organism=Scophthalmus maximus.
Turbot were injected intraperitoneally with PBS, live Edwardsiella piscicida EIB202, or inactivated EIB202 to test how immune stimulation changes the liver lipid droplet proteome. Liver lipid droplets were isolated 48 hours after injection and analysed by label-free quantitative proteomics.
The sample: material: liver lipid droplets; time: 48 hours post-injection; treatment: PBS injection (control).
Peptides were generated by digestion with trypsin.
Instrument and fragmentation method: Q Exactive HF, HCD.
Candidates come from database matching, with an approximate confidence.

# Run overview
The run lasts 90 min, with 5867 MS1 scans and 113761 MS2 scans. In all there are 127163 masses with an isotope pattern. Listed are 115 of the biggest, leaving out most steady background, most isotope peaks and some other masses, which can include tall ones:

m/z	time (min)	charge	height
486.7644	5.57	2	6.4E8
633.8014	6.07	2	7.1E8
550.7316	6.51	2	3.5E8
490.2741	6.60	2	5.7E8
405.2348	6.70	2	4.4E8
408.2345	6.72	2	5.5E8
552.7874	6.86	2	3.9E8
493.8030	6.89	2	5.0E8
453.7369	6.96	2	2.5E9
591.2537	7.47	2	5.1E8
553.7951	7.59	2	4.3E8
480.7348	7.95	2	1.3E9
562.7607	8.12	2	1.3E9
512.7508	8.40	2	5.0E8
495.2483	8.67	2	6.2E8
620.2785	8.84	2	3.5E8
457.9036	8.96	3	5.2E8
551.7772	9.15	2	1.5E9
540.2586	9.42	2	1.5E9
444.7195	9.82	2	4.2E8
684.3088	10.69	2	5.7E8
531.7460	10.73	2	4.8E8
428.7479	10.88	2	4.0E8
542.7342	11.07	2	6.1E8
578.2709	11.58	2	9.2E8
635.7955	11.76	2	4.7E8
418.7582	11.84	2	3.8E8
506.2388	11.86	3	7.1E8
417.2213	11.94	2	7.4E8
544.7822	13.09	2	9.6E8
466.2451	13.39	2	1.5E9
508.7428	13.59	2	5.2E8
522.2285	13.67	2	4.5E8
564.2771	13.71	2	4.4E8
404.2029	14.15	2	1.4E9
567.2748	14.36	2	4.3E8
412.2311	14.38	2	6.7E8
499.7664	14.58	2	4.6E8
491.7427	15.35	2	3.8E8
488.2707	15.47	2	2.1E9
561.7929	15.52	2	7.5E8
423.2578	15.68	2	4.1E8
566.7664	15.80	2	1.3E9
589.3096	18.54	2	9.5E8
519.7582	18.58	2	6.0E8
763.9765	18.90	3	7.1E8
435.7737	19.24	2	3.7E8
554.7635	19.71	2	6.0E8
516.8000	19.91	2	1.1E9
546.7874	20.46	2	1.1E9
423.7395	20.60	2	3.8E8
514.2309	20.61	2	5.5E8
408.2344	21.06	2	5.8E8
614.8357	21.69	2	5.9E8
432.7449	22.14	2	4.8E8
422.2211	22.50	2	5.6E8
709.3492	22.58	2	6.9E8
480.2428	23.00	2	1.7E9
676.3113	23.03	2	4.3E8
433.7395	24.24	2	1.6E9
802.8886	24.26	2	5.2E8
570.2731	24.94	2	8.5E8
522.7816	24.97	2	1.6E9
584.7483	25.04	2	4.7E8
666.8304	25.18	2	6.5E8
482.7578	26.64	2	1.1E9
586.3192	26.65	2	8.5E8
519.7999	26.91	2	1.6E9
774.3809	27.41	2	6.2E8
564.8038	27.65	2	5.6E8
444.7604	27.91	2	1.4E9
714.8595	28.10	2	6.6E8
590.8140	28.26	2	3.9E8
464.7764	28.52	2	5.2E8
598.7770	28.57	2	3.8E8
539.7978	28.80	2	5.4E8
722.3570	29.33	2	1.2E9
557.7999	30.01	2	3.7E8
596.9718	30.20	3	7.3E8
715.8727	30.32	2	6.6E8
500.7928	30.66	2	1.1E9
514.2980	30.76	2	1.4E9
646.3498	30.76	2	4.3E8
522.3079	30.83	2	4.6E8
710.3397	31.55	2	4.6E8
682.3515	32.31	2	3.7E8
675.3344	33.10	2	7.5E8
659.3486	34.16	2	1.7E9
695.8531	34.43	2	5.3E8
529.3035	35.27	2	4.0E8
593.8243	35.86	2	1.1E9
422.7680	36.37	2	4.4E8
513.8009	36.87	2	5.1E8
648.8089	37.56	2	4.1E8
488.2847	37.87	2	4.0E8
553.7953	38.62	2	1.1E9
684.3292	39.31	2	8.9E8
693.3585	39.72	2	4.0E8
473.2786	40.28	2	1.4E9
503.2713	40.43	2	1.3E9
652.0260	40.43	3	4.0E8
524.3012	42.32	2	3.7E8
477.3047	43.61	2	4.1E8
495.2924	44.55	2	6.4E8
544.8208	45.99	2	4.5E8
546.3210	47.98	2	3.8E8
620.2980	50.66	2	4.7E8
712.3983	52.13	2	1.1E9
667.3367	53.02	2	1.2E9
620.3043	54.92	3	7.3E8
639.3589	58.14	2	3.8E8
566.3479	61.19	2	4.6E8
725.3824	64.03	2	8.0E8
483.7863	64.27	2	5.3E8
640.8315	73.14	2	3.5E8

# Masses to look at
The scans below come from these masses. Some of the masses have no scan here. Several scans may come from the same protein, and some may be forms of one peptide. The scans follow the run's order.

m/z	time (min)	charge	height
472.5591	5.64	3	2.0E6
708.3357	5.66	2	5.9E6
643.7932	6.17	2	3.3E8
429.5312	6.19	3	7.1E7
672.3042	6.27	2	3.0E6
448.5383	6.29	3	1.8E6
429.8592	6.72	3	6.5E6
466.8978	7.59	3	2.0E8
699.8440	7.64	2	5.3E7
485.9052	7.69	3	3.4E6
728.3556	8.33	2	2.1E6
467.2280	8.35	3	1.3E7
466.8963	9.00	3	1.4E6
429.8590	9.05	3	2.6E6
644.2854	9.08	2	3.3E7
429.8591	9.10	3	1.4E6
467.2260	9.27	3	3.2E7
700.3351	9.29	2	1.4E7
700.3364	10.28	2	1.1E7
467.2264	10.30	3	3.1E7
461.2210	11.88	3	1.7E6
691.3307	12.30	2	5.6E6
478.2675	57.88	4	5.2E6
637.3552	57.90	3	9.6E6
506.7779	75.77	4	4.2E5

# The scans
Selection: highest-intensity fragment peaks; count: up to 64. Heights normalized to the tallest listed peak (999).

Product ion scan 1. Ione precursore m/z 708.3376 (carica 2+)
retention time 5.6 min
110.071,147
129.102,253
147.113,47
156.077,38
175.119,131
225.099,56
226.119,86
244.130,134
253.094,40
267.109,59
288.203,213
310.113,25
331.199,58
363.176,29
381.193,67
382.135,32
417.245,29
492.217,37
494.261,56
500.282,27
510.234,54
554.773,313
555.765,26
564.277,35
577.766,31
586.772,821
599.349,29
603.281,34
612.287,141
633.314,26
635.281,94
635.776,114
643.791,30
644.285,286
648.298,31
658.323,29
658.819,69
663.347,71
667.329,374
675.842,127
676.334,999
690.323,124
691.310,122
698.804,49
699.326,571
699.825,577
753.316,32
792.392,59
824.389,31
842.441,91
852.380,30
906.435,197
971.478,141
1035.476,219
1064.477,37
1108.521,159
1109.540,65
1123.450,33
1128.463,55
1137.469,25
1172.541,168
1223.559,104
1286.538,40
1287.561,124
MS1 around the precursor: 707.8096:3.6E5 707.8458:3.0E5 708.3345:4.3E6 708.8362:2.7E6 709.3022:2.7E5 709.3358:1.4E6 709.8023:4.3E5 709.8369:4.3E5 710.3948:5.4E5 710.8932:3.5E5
Peak identities:
110.07 H immonium
175.12 y1
225.10 int. N[+0.9840]H-28
226.12 b2-18
244.13 b2
253.09 int. N[+0.9840]H
267.11 int. HE
288.20 y2
363.18 b3-18
381.19 b3
382.14 int. N[+0.9840]HE
417.25 y3
492.22 b4-18
500.28 y4-64
510.23 b4
554.77 y9-64^2
564.28 y4
577.77 y9-18^2
586.77 y9^2
599.35 y5-64
612.29 y10-64^2
635.28 y10-18^2
635.78 y10-17^2
644.29 y10^2
663.35 y5
676.33 p-64^2
699.33 p-18^2
699.83 p-17^2
753.32 b6
792.39 y6
824.39 a7
842.44 y7-64
852.38 b7
906.44 y7
971.48 y8-64
1035.48 y8
1128.46 b9
1172.54 y9
1223.56 y10-64
1287.56 y10
Suggested sequence: KN[+0.9840]HENEVM[+15.9949]ELR - 0.99

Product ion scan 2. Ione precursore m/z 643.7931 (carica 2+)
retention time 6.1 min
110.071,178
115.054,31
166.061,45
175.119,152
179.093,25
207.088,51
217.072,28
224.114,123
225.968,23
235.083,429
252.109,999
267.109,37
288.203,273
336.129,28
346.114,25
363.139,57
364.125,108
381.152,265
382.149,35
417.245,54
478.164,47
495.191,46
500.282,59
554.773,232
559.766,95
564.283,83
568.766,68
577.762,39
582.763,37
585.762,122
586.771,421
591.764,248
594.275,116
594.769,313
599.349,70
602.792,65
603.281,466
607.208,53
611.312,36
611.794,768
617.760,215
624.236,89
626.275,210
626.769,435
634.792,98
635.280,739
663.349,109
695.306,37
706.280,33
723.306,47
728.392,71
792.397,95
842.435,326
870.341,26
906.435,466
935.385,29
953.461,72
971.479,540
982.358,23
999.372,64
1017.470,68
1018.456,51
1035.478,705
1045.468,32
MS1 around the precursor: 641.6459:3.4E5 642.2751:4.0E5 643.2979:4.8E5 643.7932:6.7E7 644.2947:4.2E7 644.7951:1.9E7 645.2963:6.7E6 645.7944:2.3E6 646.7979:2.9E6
Relative to scan 1, the neutral mass is about 129.09 Da lighter. The peaks in common include scan 1's y2, y3, y4, y5, y6, y7, y8 and y9^2. Moved by the same mass: scan 1's b3 to 252.11 (b2 here), b4 to 381.15 (b3 here), b6 to 624.24 (b5 here), b7 to 723.31 (b6 here).
Peak identities:
110.07 H immonium
175.12 y1
224.11 a2
235.08 b2-17
252.11 b2
267.11 int. HE
288.20 y2
363.14 b3-18
364.13 b3-17
381.15 b3
417.25 y3
478.16 b4-17
495.19 b4
500.28 y4-64
554.77 y9-64^2
564.28 y4
577.76 y9-18^2
586.77 y9^2
599.35 y5-64
607.21 b5-17
611.79 p-64^2
624.24 b5
634.79 p-18^2
635.28 p-17^2
663.35 y5
695.31 a6
706.28 b6-17
723.31 b6
728.39 y6-64
792.40 y6
842.44 y7-64
870.34 b7
906.44 y7
935.39 b8-64
971.48 y8-64
982.36 b8-17
1017.47 y8-18
1018.46 y8-17
1035.48 y8
Suggested sequence: NHENEVM[+15.9949]ELR - 0.99

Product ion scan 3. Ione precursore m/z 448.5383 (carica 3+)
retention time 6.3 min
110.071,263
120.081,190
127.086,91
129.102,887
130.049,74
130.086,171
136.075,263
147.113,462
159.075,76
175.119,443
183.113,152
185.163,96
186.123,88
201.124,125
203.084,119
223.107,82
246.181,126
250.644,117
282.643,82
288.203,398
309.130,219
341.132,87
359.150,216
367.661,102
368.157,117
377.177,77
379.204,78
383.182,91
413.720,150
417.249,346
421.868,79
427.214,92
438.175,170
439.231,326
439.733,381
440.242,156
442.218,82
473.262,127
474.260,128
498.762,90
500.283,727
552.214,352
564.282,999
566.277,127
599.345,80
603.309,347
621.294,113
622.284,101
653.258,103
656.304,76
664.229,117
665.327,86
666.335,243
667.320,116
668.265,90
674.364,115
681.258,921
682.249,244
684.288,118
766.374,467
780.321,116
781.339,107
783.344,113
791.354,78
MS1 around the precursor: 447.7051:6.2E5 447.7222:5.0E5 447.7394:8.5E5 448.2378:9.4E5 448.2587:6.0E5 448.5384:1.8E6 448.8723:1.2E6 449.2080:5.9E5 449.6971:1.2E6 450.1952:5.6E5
Peak identities:
110.07 H immonium
175.12 y1
250.64 y4-64^2
282.64 y4^2
288.20 y2
309.13 b2
341.13 b5^2
417.25 y3
438.18 b3
500.28 y4-64
552.21 b4
564.28 y4
653.26 a5
664.23 b5-17
681.26 b5
780.32 b6
Suggested sequence: [+57.0215]-NHENEVM[+15.9949]ELR - 0.50; NH[+57.0215]ENEVM[+15.9949]ELR - 0.25

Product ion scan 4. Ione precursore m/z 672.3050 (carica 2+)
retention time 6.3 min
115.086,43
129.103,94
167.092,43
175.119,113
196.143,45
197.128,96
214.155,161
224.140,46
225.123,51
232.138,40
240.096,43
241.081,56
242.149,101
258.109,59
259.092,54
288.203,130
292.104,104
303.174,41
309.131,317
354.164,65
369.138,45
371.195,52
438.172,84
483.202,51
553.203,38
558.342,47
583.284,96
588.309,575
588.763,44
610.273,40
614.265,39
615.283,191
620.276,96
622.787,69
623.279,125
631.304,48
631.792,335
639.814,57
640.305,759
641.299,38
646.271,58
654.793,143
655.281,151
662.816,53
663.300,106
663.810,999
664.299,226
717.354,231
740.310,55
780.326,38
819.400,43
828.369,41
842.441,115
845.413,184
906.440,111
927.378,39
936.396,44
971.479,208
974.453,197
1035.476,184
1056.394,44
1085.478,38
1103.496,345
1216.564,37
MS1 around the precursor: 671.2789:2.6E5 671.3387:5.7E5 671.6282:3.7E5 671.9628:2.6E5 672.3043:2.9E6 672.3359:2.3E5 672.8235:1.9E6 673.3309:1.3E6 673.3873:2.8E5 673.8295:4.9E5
Against scan 2, the neutral mass is about 57.02 Da heavier. The peaks in common include that scan's y1, y2, y7 and y8. Moved by the same mass, divided by the ion's charge: that scan's b2 to 309.13, b3 to 438.17, b6 to 780.33, y9^2 to 615.28.
Peak identities:
175.12 y1
288.20 y2
292.10 b2-17
309.13 b2
438.17 b3
583.28 y9-64^2
615.28 y9^2
640.31 p-64^2
663.30 p-18^2
780.33 b6
842.44 y7-64
906.44 y7
971.48 y8-64
1035.48 y8
1056.39 b8
Suggested sequence: NH[+57.0215]ENEVM[+15.9949]ELR - 0.75

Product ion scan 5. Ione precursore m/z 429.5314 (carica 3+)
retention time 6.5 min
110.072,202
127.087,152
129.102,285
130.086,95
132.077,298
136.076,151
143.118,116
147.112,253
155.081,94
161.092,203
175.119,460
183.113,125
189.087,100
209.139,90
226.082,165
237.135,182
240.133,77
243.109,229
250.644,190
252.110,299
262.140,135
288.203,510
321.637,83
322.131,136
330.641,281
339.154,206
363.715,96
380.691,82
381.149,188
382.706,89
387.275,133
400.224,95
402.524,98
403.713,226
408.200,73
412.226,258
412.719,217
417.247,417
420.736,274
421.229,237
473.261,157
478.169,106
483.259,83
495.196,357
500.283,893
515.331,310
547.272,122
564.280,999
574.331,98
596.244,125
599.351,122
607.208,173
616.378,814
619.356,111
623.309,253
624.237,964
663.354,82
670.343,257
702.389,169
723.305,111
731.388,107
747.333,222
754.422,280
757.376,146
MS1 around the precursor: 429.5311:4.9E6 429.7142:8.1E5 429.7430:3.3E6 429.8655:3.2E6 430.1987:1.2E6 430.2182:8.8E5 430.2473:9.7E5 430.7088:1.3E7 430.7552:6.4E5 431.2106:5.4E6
The same neutral mass as scan 2, in a different charge state and at about the same time. Recurring here: scan 2's b4, b5, b6, y1, y2, y3, y4 and y5.
Peak identities:
110.07 H immonium
175.12 y1
252.11 b2
288.20 y2
381.15 b3
400.22 y3-17
408.20 p-64^3
417.25 y3
478.17 b4-17
495.20 b4
500.28 y4-64
564.28 y4
596.24 a5
599.35 y5-64
607.21 b5-17
624.24 b5
663.35 y5
723.31 b6
Suggested sequence: NHENEVM[+15.9949]ELR - 0.99

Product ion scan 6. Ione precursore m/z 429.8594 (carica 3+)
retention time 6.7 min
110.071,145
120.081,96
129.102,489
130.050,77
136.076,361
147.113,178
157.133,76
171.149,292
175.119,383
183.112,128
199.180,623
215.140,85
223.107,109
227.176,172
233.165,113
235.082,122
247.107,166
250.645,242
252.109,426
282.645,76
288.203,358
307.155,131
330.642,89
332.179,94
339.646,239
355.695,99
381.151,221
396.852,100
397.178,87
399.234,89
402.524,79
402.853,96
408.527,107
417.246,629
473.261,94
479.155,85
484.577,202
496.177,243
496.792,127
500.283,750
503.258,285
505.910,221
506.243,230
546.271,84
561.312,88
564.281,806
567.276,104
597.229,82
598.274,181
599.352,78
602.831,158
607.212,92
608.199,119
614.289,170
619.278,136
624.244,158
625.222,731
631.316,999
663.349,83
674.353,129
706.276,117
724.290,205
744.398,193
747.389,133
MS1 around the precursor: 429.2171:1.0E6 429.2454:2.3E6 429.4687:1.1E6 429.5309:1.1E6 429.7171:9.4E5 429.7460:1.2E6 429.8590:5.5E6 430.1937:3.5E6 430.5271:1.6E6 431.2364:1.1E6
Relative to scan 5, this peptide measures about 0.98 Da heavier. Shared peaks include that scan's b2, b3, y1, y2, y3, y4 and y5. Moved by the same mass: scan 5's b4 to 496.18, b5 to 625.22, b6 to 724.29.
Peak identities:
110.07 H immonium
175.12 y1
235.08 b2-17
250.65 y4-64^2
252.11 b2
282.65 y4^2
288.20 y2
332.18 y5^2
381.15 b3
399.23 y3-18
408.53 p-64^3
417.25 y3
479.16 b4-17
496.18 b4
500.28 y4-64
546.27 y4-18
564.28 y4
597.23 a5
599.35 y5-64
607.21 b5-18
608.20 b5-17
625.22 b5
663.35 y5
706.28 b6-18
724.29 b6
Suggested sequence: NHEN[+0.9840]EVM[+15.9949]ELR - 0.99

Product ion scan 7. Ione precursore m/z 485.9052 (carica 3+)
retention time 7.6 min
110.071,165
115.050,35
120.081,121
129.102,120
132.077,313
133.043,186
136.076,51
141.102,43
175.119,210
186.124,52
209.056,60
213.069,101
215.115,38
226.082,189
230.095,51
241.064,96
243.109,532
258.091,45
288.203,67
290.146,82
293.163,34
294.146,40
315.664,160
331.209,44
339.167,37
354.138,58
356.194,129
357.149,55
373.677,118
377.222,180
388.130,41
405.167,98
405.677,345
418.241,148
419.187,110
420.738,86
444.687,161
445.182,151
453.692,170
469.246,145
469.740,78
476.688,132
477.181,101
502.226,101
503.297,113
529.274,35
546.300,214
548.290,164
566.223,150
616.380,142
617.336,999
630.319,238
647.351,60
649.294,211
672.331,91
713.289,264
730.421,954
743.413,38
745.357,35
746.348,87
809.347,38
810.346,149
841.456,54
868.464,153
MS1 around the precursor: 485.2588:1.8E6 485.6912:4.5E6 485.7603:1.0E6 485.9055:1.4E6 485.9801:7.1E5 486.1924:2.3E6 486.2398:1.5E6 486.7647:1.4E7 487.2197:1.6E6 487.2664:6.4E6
Peak identities:
110.07 H immonium
175.12 y1
288.20 y2
315.66 y5-17^2
548.29 y4
630.32 y5-17
647.35 y5
809.35 b6
Suggested sequence: KNH[+57.0215]ENEVMELR - 0.20; KNHENE[+57.0215]VMELR - 0.05; K[+57.0215]NHENEVMELR - 0.05

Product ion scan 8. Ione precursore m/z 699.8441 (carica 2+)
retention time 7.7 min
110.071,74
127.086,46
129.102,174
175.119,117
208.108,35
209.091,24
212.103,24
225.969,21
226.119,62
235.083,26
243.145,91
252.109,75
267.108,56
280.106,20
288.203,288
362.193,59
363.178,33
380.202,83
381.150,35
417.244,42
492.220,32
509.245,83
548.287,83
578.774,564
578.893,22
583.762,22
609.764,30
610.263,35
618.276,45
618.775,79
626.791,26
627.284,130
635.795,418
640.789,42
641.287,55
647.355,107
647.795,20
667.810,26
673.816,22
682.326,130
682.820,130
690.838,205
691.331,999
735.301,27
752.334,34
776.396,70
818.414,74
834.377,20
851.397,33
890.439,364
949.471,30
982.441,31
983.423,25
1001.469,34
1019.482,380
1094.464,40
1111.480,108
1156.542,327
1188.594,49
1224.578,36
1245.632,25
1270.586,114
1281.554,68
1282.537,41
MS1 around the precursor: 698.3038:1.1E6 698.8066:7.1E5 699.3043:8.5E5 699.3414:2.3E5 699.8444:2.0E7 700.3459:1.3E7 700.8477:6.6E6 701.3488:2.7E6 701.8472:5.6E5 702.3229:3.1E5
Against scan 1, the neutral mass is about 16.99 Da lighter. The peaks in common include that scan's y1, y2 and y3. Moved by the same mass, divided by the ion's charge: scan 1's b9 to 1111.48, y10 to 1270.59, y10^2 to 635.80.
Peak identities:
110.07 H immonium
175.12 y1
226.12 b2-17
243.15 b2
252.11 int. NH
267.11 int. HE
288.20 y2
362.19 b3-18
363.18 b3-17
380.20 b3
381.15 int. NHE
417.24 y3
492.22 b4-17
509.25 b4
548.29 y4
578.77 y9^2
626.79 y10-18^2
627.28 y10-17^2
635.80 y10^2
647.36 y5
690.84 p-18^2
691.33 p-17^2
735.30 b6-17
752.33 b6
776.40 y6
834.38 b7-17
851.40 b7
890.44 y7
982.44 b8
1001.47 y8-18
1019.48 y8
1094.46 b9-17
1111.48 b9
1156.54 y9
1224.58 b10
1270.59 y10
Suggested sequence: KNHENEVMELR - 0.99

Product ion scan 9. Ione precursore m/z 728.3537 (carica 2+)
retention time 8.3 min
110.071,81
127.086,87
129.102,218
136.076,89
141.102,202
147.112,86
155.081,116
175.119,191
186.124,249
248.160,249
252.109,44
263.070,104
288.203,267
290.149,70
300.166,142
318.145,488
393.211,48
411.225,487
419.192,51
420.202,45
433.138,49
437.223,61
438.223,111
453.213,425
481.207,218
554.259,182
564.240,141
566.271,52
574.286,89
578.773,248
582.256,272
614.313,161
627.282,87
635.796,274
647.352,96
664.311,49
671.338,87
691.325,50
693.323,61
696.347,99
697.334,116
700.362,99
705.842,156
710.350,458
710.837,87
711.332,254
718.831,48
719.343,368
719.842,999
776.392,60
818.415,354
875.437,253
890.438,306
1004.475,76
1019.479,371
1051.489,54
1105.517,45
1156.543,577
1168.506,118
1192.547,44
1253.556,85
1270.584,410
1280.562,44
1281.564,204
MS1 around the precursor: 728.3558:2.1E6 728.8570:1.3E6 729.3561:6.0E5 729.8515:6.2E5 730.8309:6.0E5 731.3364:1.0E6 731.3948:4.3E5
Against scan 8, this peptide measures about 57.02 Da heavier. The peaks in common include that scan's y5, y6, y7, y8, y9, y9^2, y10 and y10^2. Moved by the same mass: scan 8's b2 to 300.17, b3 to 437.22, b4 to 566.27, b9 to 1168.51.
Peak identities:
110.07 H immonium
175.12 y1
186.12 b1
252.11 int. NH
288.20 y2
300.17 b2
420.20 b3-17
437.22 b3
566.27 b4
578.77 y9^2
627.28 y10-17^2
635.80 y10^2
647.35 y5
719.34 p-18^2
719.84 p-17^2
776.39 y6
890.44 y7
1019.48 y8
1156.54 y9
1168.51 b9
1253.56 y10-17
1270.58 y10
Suggested sequence: [+57.0215]-KNHENEVMELR - 0.65; K[+57.0215]NHENEVMELR - 0.25

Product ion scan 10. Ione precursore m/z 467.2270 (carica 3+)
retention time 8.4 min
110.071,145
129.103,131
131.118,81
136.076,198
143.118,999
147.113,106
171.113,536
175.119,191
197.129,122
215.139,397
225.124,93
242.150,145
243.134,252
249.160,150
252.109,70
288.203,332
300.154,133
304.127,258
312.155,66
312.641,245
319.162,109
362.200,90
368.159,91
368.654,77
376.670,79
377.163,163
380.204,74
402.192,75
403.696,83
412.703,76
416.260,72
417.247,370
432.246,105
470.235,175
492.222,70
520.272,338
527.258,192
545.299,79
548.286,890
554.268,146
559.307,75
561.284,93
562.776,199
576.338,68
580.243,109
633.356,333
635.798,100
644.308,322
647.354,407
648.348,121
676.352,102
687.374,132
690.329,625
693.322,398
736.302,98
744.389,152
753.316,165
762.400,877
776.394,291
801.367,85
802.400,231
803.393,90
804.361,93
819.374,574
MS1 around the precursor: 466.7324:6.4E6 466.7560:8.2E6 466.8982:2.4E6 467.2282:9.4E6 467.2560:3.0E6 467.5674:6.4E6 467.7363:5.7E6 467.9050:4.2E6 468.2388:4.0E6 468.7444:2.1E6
Against scan 8, the neutral mass is about 0.99 Da heavier. Shared peaks include scan 8's b3, y1, y2, y3, y4, y5 and y6. Shifted by that mass: that scan's b6 to 753.32.
Peak identities:
110.07 H immonium
175.12 y1
288.20 y2
304.13 b5-17^2
312.64 b5^2
368.16 b6-18^2
368.65 b6-17^2
377.16 b6^2
380.20 b3
417.25 y3
492.22 b8^2
548.29 y4
647.35 y5
753.32 b6
776.39 y6
Suggested sequence: KNHEN[+0.9840]EVMELR - 0.80; KN[+0.9840]HENEVMELR - 0.15

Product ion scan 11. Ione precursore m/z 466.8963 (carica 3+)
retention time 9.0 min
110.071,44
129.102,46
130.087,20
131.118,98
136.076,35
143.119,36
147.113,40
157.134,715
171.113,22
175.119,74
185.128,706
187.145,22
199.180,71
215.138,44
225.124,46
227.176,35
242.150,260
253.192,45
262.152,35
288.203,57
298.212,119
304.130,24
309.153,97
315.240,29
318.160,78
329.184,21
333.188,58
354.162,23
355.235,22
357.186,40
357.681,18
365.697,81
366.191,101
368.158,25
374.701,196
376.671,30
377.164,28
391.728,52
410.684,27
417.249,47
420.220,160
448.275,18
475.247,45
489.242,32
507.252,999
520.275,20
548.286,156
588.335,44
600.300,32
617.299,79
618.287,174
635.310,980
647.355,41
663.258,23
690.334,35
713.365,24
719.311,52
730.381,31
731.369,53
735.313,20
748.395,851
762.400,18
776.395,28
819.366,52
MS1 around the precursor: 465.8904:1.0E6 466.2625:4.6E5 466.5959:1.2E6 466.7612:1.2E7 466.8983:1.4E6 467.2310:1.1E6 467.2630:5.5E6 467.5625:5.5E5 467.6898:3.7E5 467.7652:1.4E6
The same neutral mass as scan 8, at another charge. Recurring here: scan 8's y1, y2, y3, y4, y5 and y6.
Peak identities:
110.07 H immonium
175.12 y1
288.20 y2
368.16 b6-17^2
376.67 b6^2
417.25 y3
548.29 y4
647.36 y5
735.31 b6-17
776.40 y6
Suggested sequence: KNHENEVMELR - 0.90

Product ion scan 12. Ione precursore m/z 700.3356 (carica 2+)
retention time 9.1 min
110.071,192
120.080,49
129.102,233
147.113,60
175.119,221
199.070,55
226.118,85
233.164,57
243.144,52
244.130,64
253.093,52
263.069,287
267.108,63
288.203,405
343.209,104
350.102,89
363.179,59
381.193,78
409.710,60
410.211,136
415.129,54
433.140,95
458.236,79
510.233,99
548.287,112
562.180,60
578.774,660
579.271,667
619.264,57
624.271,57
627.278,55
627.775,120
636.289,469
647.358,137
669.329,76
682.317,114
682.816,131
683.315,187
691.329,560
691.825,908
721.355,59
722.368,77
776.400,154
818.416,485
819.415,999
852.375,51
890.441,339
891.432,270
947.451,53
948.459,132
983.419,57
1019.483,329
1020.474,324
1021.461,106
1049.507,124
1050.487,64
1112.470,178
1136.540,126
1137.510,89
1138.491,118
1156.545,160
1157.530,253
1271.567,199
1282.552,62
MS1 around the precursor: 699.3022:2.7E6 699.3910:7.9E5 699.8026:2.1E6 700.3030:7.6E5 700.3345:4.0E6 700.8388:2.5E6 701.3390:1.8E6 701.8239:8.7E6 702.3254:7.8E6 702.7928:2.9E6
Compared with scan 8, this peptide measures about 0.98 Da heavier. The peaks in common include scan 8's y2, y4, y5, y6, y7, y8, y9 and y9^2. Moved by the same mass: that scan's b2 to 244.13, b3 to 381.19, b4 to 510.23, b8 to 983.42, b9 to 1112.47.
Peak identities:
110.07 H immonium
175.12 y1
226.12 b2-18
244.13 b2
253.09 int. N[+0.9840]H
267.11 int. HE
288.20 y2
363.18 b3-18
381.19 b3
510.23 b4
548.29 y4
578.77 y9^2
579.27 y9^2 M+1
624.27 b5
627.28 y10-18^2
627.78 y10-17^2
636.29 y10^2
647.36 y5
691.33 p-18^2
691.83 p-17^2
776.40 y6
890.44 y7
983.42 b8
1019.48 y8
1112.47 b9
1156.55 y9
1271.57 y10
Suggested sequence: KN[+0.9840]HENEVMELR - 0.98

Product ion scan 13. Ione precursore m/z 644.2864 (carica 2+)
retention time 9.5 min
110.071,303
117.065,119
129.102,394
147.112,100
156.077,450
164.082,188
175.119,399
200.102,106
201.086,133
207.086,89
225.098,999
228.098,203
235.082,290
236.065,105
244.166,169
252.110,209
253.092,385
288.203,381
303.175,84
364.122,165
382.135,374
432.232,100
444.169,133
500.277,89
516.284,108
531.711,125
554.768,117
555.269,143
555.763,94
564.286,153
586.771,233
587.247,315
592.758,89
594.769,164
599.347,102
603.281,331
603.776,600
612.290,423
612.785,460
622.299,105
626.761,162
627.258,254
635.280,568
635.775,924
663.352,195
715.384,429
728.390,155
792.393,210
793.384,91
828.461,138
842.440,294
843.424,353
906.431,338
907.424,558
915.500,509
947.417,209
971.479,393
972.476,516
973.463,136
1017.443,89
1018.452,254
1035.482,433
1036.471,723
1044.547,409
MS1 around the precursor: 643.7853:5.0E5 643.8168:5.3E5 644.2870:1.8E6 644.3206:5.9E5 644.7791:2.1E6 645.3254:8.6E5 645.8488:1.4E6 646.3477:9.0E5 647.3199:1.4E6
Same neutral mass as scan 6, in a different charge state, but 3 min later. A modification may sit on another residue here, which would move the fragments between the two sites. The peaks in common include scan 6's y1, y2, y4 and y5.
Peak identities:
110.07 H immonium
175.12 y1
225.10 a2
235.08 b2-18
236.07 b2-17
253.09 b2
288.20 y2
364.12 b3-18
382.14 b3
554.77 y9-64^2
555.27 y9-64^2 M+1
564.29 y4
586.77 y9^2
599.35 y5-64
612.29 p-64^2
635.28 p-18^2
635.78 p-17^2
663.35 y5
728.39 y6-64
792.39 y6
842.44 y7-64
906.43 y7
971.48 y8-64
1018.45 y8-17
1035.48 y8
Suggested sequence: N[+0.9840]HENEVM[+15.9949]ELR - 0.99

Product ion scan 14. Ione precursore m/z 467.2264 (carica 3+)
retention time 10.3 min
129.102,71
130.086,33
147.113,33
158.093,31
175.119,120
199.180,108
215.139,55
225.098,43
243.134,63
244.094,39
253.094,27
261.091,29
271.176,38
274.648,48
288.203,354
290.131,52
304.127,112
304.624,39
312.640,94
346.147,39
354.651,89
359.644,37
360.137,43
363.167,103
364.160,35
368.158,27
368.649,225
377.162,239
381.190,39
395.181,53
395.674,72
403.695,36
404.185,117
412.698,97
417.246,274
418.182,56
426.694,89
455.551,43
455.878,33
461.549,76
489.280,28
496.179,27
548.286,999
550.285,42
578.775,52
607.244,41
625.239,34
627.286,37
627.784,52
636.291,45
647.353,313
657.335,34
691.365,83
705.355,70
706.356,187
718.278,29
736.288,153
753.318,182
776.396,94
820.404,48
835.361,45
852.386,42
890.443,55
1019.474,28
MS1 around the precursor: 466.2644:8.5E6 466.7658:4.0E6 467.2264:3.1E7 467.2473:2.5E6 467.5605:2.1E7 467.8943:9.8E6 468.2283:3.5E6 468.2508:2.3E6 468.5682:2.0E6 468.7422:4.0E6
The same neutral mass as scan 12, at another charge. Recurring here: scan 12's y2, y4, y5, y6, y7, y8, y9^2 and y10^2.
Peak identities:
158.09 y1-17
175.12 y1
215.14 int. EL-28
225.10 int. N[+0.9840]H-28
243.13 int. EL
244.09 int. EN
253.09 int. N[+0.9840]H
261.09 int. ME
271.18 y2-17
274.65 y4^2
288.20 y2
304.13 b5-17^2
312.64 b5^2
364.16 b3-17
368.16 b6-18^2
368.65 b6-17^2
377.16 b6^2
381.19 b3
417.25 y3
418.18 b7-17^2
426.69 b7^2
461.55 p-17^3
496.18 int. N[+0.9840]HEN
548.29 y4
578.78 y9^2
607.24 b5-17
627.29 y10-18^2
627.78 y10-17^2
636.29 y10^2
647.35 y5
736.29 b6-17
753.32 b6
776.40 y6
835.36 b7-17
852.39 b7
890.44 y7
1019.47 y8
Suggested sequence: KN[+0.9840]HENEVMELR - 0.99

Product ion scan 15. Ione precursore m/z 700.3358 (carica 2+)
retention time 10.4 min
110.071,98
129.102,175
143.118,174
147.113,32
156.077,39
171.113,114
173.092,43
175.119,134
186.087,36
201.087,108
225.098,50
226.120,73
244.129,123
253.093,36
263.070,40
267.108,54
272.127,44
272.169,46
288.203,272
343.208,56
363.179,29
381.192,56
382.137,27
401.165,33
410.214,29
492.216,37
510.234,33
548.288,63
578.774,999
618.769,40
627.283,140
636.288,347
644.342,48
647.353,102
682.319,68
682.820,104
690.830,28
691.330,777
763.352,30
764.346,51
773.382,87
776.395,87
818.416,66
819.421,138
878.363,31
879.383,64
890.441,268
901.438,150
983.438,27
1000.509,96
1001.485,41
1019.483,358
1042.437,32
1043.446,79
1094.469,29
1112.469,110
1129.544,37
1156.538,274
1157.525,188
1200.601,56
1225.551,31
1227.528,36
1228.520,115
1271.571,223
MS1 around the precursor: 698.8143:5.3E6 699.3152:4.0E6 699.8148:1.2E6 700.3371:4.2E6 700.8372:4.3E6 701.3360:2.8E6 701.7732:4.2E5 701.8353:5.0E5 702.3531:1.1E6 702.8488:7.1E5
The same neutral mass as scan 14, at another charge and at about the same time. Shared peaks include that scan's y2, y4, y5, y6, y7, y8, y9^2 and y10^2.
Peak identities:
110.07 H immonium
175.12 y1
225.10 int. N[+0.9840]H-28
226.12 b2-18
244.13 b2
253.09 int. N[+0.9840]H
267.11 int. HE
288.20 y2
363.18 b3-18
381.19 b3
382.14 int. N[+0.9840]HE
492.22 b8^2
510.23 b4
548.29 y4
578.77 y9^2
627.28 y10-18^2
636.29 y10^2
647.35 y5
691.33 p-18^2
776.40 y6
890.44 y7
1019.48 y8
1112.47 b9
1156.54 y9
1225.55 b10
1271.57 y10
Suggested sequence: KN[+0.9840]HENEVMELR - 0.99

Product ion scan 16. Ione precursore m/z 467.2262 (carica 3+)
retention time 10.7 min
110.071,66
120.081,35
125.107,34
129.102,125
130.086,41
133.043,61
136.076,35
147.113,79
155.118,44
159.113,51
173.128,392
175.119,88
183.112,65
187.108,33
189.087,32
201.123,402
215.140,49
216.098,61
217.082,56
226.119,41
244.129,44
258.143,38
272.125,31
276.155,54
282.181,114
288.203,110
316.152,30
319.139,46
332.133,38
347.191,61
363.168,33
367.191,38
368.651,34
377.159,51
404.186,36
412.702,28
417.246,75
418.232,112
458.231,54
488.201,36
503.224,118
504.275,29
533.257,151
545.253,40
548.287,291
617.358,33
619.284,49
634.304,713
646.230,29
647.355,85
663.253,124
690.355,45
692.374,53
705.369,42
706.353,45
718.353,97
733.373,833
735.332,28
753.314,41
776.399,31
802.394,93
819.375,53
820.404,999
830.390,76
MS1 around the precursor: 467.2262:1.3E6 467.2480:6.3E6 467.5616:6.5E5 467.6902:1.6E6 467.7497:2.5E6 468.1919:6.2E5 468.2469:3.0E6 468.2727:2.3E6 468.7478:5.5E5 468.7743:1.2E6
Same neutral mass as scan 12, at another charge, but 2 min later. Shared peaks include that scan's b2, y1, y2, y4, y5 and y6.
Peak identities:
110.07 H immonium
175.12 y1
226.12 b2-18
244.13 b2
288.20 y2
368.65 b6-17^2
377.16 b6^2
417.25 y3
548.29 y4
647.36 y5
753.31 b6
776.40 y6
Suggested sequence: KN[+0.9840]HENEVMELR - 0.70; KNHEN[+0.9840]EVMELR - 0.15

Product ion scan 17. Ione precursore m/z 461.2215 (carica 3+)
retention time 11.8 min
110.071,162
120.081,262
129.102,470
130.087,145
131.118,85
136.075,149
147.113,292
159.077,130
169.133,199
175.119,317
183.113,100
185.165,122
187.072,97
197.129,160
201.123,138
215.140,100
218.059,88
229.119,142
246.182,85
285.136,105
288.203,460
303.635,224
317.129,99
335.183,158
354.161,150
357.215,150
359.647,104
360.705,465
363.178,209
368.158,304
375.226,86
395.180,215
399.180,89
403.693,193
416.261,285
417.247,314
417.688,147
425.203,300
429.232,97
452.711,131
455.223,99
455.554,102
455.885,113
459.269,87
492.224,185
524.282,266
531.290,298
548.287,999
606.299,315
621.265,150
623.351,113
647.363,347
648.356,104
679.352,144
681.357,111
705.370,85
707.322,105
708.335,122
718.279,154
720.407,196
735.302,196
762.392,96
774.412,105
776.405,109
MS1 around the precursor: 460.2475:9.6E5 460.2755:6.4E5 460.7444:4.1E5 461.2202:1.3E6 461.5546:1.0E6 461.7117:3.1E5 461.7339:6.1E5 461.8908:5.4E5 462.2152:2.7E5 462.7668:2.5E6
Relative to scan 11, this peptide measures about 17.02 Da lighter. Recurring here: scan 11's y1, y2, y3, y4, y5 and y6. Shifted by that mass, divided by the ion's charge: scan 11's b6^2 to 368.16.
Peak identities:
110.07 H immonium
175.12 y1
288.20 y2
303.64 b5^2
335.18 a3
359.65 b6-17^2
363.18 b3
368.16 b6^2
417.25 y3
417.69 b7^2
455.22 p-18^3
455.55 p-17^3
455.89 p-17^3 M+1
492.22 b4
548.29 y4
647.36 y5
718.28 b6-17
735.30 b6
776.41 y6
Suggested sequence: KN[-17.0265]HENEVMELR - 0.65; KNHEN[-17.0265]EVMELR - 0.05

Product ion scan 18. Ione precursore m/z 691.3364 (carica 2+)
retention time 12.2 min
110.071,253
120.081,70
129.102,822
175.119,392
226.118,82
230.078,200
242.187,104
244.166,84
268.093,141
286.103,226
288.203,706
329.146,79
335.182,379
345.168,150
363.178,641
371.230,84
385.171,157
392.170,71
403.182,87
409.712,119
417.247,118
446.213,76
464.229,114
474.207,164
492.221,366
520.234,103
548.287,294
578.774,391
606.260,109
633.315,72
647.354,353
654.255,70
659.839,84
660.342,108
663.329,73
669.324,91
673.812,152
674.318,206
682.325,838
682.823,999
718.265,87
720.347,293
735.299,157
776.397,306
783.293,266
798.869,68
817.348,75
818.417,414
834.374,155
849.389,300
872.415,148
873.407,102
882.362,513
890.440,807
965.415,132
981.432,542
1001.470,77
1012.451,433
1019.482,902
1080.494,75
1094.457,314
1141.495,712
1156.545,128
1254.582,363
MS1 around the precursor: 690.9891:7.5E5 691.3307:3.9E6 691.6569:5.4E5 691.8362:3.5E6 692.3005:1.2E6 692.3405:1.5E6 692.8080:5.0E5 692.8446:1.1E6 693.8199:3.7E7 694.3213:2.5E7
Peak identities:
110.07 H immonium
175.12 y1
226.12 b2
288.20 y2
335.18 a3
345.17 b3-18
363.18 b3
417.25 y3
474.21 b4-18
492.22 b4
548.29 y4
578.77 y9^2
606.26 b5
647.35 y5
682.33 p-18^2
682.82 p-17^2
735.30 b6
776.40 y6
817.35 b7-17
834.37 b7
873.41 y7-17
890.44 y7
965.42 b8
1001.47 y8-18
1019.48 y8
1094.46 b9
1156.55 y9
Suggested sequence: KN[-17.0265]HENEVMELR - 0.40

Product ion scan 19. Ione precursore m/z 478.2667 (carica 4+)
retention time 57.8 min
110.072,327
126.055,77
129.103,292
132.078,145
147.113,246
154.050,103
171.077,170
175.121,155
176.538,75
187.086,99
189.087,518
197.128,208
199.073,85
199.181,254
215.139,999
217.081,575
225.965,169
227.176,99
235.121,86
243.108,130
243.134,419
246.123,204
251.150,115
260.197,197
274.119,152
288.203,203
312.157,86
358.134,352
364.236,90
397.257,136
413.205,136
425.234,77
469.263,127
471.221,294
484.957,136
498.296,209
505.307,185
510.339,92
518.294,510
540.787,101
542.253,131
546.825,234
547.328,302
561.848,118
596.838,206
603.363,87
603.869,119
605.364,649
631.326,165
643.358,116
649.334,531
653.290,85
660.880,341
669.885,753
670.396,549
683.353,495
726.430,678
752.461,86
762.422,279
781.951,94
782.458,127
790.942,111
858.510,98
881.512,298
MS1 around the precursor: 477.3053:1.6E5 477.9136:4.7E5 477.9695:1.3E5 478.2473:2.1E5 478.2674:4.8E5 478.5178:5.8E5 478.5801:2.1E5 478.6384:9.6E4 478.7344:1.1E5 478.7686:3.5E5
Peak identities:
110.07 H immonium
129.10 y1-18
147.11 y1
215.14 a2
243.13 b2
260.20 y2
312.16 b3-18
364.24 int. LIH
397.26 y3
505.31 y8^2
510.34 y4
561.85 y9^2
605.36 y10^2
660.88 y11-18^2
669.89 y11^2
726.43 y12^2
752.46 y6
781.95 y13-18^2
782.46 y13-18^2 M+1
790.94 y13^2
881.51 y7
Suggested sequence: LESEIESLKEELIHLK - 0.99

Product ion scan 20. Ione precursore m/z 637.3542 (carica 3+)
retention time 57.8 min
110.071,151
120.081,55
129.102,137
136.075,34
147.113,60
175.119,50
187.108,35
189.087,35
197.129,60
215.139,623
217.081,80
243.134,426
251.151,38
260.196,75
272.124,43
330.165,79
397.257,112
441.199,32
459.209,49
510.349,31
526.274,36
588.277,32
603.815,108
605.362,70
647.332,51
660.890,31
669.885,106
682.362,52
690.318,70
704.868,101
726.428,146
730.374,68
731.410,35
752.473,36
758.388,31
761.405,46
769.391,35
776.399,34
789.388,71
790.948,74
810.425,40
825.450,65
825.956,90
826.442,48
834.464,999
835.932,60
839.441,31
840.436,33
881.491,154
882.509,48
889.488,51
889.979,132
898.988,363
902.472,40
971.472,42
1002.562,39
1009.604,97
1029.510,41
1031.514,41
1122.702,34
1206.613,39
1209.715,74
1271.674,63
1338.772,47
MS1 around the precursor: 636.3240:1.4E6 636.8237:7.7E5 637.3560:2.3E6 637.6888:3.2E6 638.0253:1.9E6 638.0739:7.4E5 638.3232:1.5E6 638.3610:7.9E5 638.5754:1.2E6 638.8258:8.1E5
Same neutral mass as scan 19, in a different charge state and at about the same time. Recurring here: scan 19's y1, y2, y3, y6, y10^2, y11^2, y12^2 and y13^2.
Peak identities:
110.07 H immonium
129.10 y1-18
147.11 y1
189.09 int. ES-28
215.14 a2
217.08 int. ES
243.13 b2
251.15 int. IH
260.20 y2
330.17 b3
397.26 y3
441.20 b4-18
459.21 b4
605.36 y10^2
669.89 y11^2
726.43 y12^2
752.47 y6
790.95 y13^2
825.45 y14-18^2
825.96 y14-17^2
834.46 y14^2
889.98 y15-18^2
898.99 y15^2
1009.60 y8
1209.72 y10
1338.77 y11
Suggested sequence: LESEIESLKEELIHLK - 0.99

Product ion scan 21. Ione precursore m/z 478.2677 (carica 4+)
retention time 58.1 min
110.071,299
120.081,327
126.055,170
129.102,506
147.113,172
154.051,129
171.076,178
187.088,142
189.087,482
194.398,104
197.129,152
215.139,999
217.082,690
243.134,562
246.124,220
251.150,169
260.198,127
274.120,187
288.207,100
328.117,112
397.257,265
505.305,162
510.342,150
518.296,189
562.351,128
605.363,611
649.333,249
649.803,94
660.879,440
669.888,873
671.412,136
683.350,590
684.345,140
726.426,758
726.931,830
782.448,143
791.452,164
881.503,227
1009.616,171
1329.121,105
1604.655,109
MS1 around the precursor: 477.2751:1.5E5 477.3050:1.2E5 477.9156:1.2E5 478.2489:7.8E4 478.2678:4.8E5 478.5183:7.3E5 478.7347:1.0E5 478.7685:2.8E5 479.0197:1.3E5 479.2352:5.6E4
The same neutral mass as scan 20, at another charge and at about the same time. Shared peaks include scan 20's b2, y1, y2, y3, y8, y10^2, y11^2 and y12^2.
Peak identities:
110.07 H immonium
129.10 y1-18
147.11 y1
189.09 int. ES-28
215.14 a2
217.08 int. ES
243.13 b2
251.15 int. IH
260.20 y2
397.26 y3
505.31 y8^2
510.34 y4
605.36 y10^2
660.88 y11-18^2
669.89 y11^2
726.43 y12^2
726.93 y12^2 M+1
782.45 y13-17^2
881.50 y7
1009.62 y8
Suggested sequence: LESEIESLKEELIHLK - 0.99

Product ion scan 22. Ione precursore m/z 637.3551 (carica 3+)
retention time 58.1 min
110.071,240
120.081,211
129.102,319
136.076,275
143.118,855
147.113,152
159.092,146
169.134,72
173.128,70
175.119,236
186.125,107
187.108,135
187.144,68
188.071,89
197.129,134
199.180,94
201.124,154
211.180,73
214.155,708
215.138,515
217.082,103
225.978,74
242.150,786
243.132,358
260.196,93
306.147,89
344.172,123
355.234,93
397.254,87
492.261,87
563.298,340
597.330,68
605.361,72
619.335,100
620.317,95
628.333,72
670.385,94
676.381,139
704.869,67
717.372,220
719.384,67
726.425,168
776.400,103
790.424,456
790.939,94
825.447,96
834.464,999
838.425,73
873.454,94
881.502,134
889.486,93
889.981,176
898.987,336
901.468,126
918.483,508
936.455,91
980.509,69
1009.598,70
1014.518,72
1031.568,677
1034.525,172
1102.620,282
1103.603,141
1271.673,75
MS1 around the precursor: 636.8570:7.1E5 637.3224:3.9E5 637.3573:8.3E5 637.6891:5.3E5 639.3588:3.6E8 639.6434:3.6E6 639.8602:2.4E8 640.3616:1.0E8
Same neutral mass as scan 21, at another charge and at about the same time. Recurring here: that scan's b2, y1, y2, y3, y7, y8, y10^2 and y12^2.
Peak identities:
110.07 H immonium
129.10 y1-18
147.11 y1
215.14 a2
243.13 b2
260.20 y2
397.25 y3
605.36 y10^2
726.43 y12^2
790.94 y13^2
825.45 y14-18^2
834.46 y14^2
873.45 b15-18^2
881.50 y7
889.98 y15-18^2
898.99 y15^2
1009.60 y8
Suggested sequence: LESEIESLKEELIHLK - 0.99

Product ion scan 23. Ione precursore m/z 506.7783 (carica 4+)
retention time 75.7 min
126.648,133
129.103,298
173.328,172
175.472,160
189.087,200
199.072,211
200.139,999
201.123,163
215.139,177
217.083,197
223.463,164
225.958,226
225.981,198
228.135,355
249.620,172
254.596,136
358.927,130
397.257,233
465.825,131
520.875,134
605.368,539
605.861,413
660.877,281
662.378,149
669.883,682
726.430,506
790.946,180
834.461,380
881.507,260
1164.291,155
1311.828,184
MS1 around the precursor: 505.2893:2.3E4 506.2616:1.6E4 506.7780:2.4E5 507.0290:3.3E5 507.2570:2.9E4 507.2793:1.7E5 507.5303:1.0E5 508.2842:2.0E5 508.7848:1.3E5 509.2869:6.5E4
Compared with scan 22, the neutral mass is about 114.04 Da heavier. Recurring here: that scan's y3, y7, y10^2, y12^2, y13^2 and y14^2.
Peak identities:
129.10 y1-18
189.09 int. ES-28
199.07 int. ES-18
200.14 a2
201.12 int. SL
217.08 int. ES
228.14 b2
397.26 y3
605.37 y10^2
660.88 y11-18^2
669.88 y11^2
726.43 y12^2
790.95 y13^2
834.46 y14^2
881.51 y7
Suggested sequence: NLESEIESLKEELIHLK - 0.99

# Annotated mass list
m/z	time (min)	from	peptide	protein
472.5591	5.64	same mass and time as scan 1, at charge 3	KN[+0.9840]HENEVM[+15.9949]ELR	Putative keratin type I cytoskeletal 18-like isoform 2 (A0A2U9C280)
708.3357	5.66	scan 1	KN[+0.9840]HENEVM[+15.9949]ELR	Putative keratin type I cytoskeletal 18-like isoform 2 (A0A2U9C280)
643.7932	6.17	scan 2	NHENEVM[+15.9949]ELR	Putative keratin type I cytoskeletal 18-like isoform 2 (A0A2U9C280)
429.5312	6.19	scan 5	NHENEVM[+15.9949]ELR	Putative keratin type I cytoskeletal 18-like isoform 2 (A0A2U9C280)
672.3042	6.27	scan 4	NH[+57.0215]ENEVM[+15.9949]ELR (uncertain)	Putative keratin type I cytoskeletal 18-like isoform 2 (A0A2U9C280), if the peptide is right
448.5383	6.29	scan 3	[+57.0215]-NHENEVM[+15.9949]ELR (only a guess)	Putative keratin type I cytoskeletal 18-like isoform 2 (A0A2U9C280), if the peptide is right
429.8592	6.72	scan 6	NHEN[+0.9840]EVM[+15.9949]ELR	Putative keratin type I cytoskeletal 18-like isoform 2 (A0A2U9C280)
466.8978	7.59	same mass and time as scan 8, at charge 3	KNHENEVMELR	Putative keratin type I cytoskeletal 18-like isoform 2 (A0A2U9C280)
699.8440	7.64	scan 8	KNHENEVMELR	Putative keratin type I cytoskeletal 18-like isoform 2 (A0A2U9C280)
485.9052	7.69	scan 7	KNH[+57.0215]ENEVMELR (only a guess)	Putative keratin type I cytoskeletal 18-like isoform 2 (A0A2U9C280), if the peptide is right
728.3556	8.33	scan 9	[+57.0215]-KNHENEVMELR (site uncertain)	Putative keratin type I cytoskeletal 18-like isoform 2 (A0A2U9C280)
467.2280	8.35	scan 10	KNHEN[+0.9840]EVMELR (site uncertain)	Putative keratin type I cytoskeletal 18-like isoform 2 (A0A2U9C280)
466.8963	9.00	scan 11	KNHENEVMELR	Putative keratin type I cytoskeletal 18-like isoform 2 (A0A2U9C280)
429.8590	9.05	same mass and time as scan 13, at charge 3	N[+0.9840]HENEVM[+15.9949]ELR	Putative keratin type I cytoskeletal 18-like isoform 2 (A0A2U9C280)
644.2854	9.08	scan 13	N[+0.9840]HENEVM[+15.9949]ELR	Putative keratin type I cytoskeletal 18-like isoform 2 (A0A2U9C280)
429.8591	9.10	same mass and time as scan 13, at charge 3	N[+0.9840]HENEVM[+15.9949]ELR	Putative keratin type I cytoskeletal 18-like isoform 2 (A0A2U9C280)
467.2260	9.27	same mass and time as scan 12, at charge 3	KN[+0.9840]HENEVMELR	Putative keratin type I cytoskeletal 18-like isoform 2 (A0A2U9C280)
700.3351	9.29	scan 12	KN[+0.9840]HENEVMELR	Putative keratin type I cytoskeletal 18-like isoform 2 (A0A2U9C280)
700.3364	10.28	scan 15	KN[+0.9840]HENEVMELR	Putative keratin type I cytoskeletal 18-like isoform 2 (A0A2U9C280)
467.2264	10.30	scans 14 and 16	KN[+0.9840]HENEVMELR	Putative keratin type I cytoskeletal 18-like isoform 2 (A0A2U9C280)
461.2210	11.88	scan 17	KN[-17.0265]HENEVMELR (uncertain)	Putative keratin type I cytoskeletal 18-like isoform 2 (A0A2U9C280), if the peptide is right
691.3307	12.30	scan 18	KN[-17.0265]HENEVMELR (only a guess)	Putative keratin type I cytoskeletal 18-like isoform 2 (A0A2U9C280), if the peptide is right
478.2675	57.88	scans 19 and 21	LESEIESLKEELIHLK	Putative keratin type I cytoskeletal 18-like isoform 2 (A0A2U9C280)
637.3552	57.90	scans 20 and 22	LESEIESLKEELIHLK	Putative keratin type I cytoskeletal 18-like isoform 2 (A0A2U9C280)
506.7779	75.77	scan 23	NLESEIESLKEELIHLK	Putative keratin type I cytoskeletal 18-like isoform 2 (A0A2U9C280)

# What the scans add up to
- Scans 1, 2, 5, 6, 8, 9, 10, 11, 12, 13, 14, 15, 16, 19, 20, 21, 22 and 23: 4 peptides of Putative keratin type I cytoskeletal 18-like isoform 2 (SMAX5B_002699, A0A2U9C280). These scans cover residues 206-233 of its 435 residues. Scans 3, 4, 7, 17 and 18 may belong here too.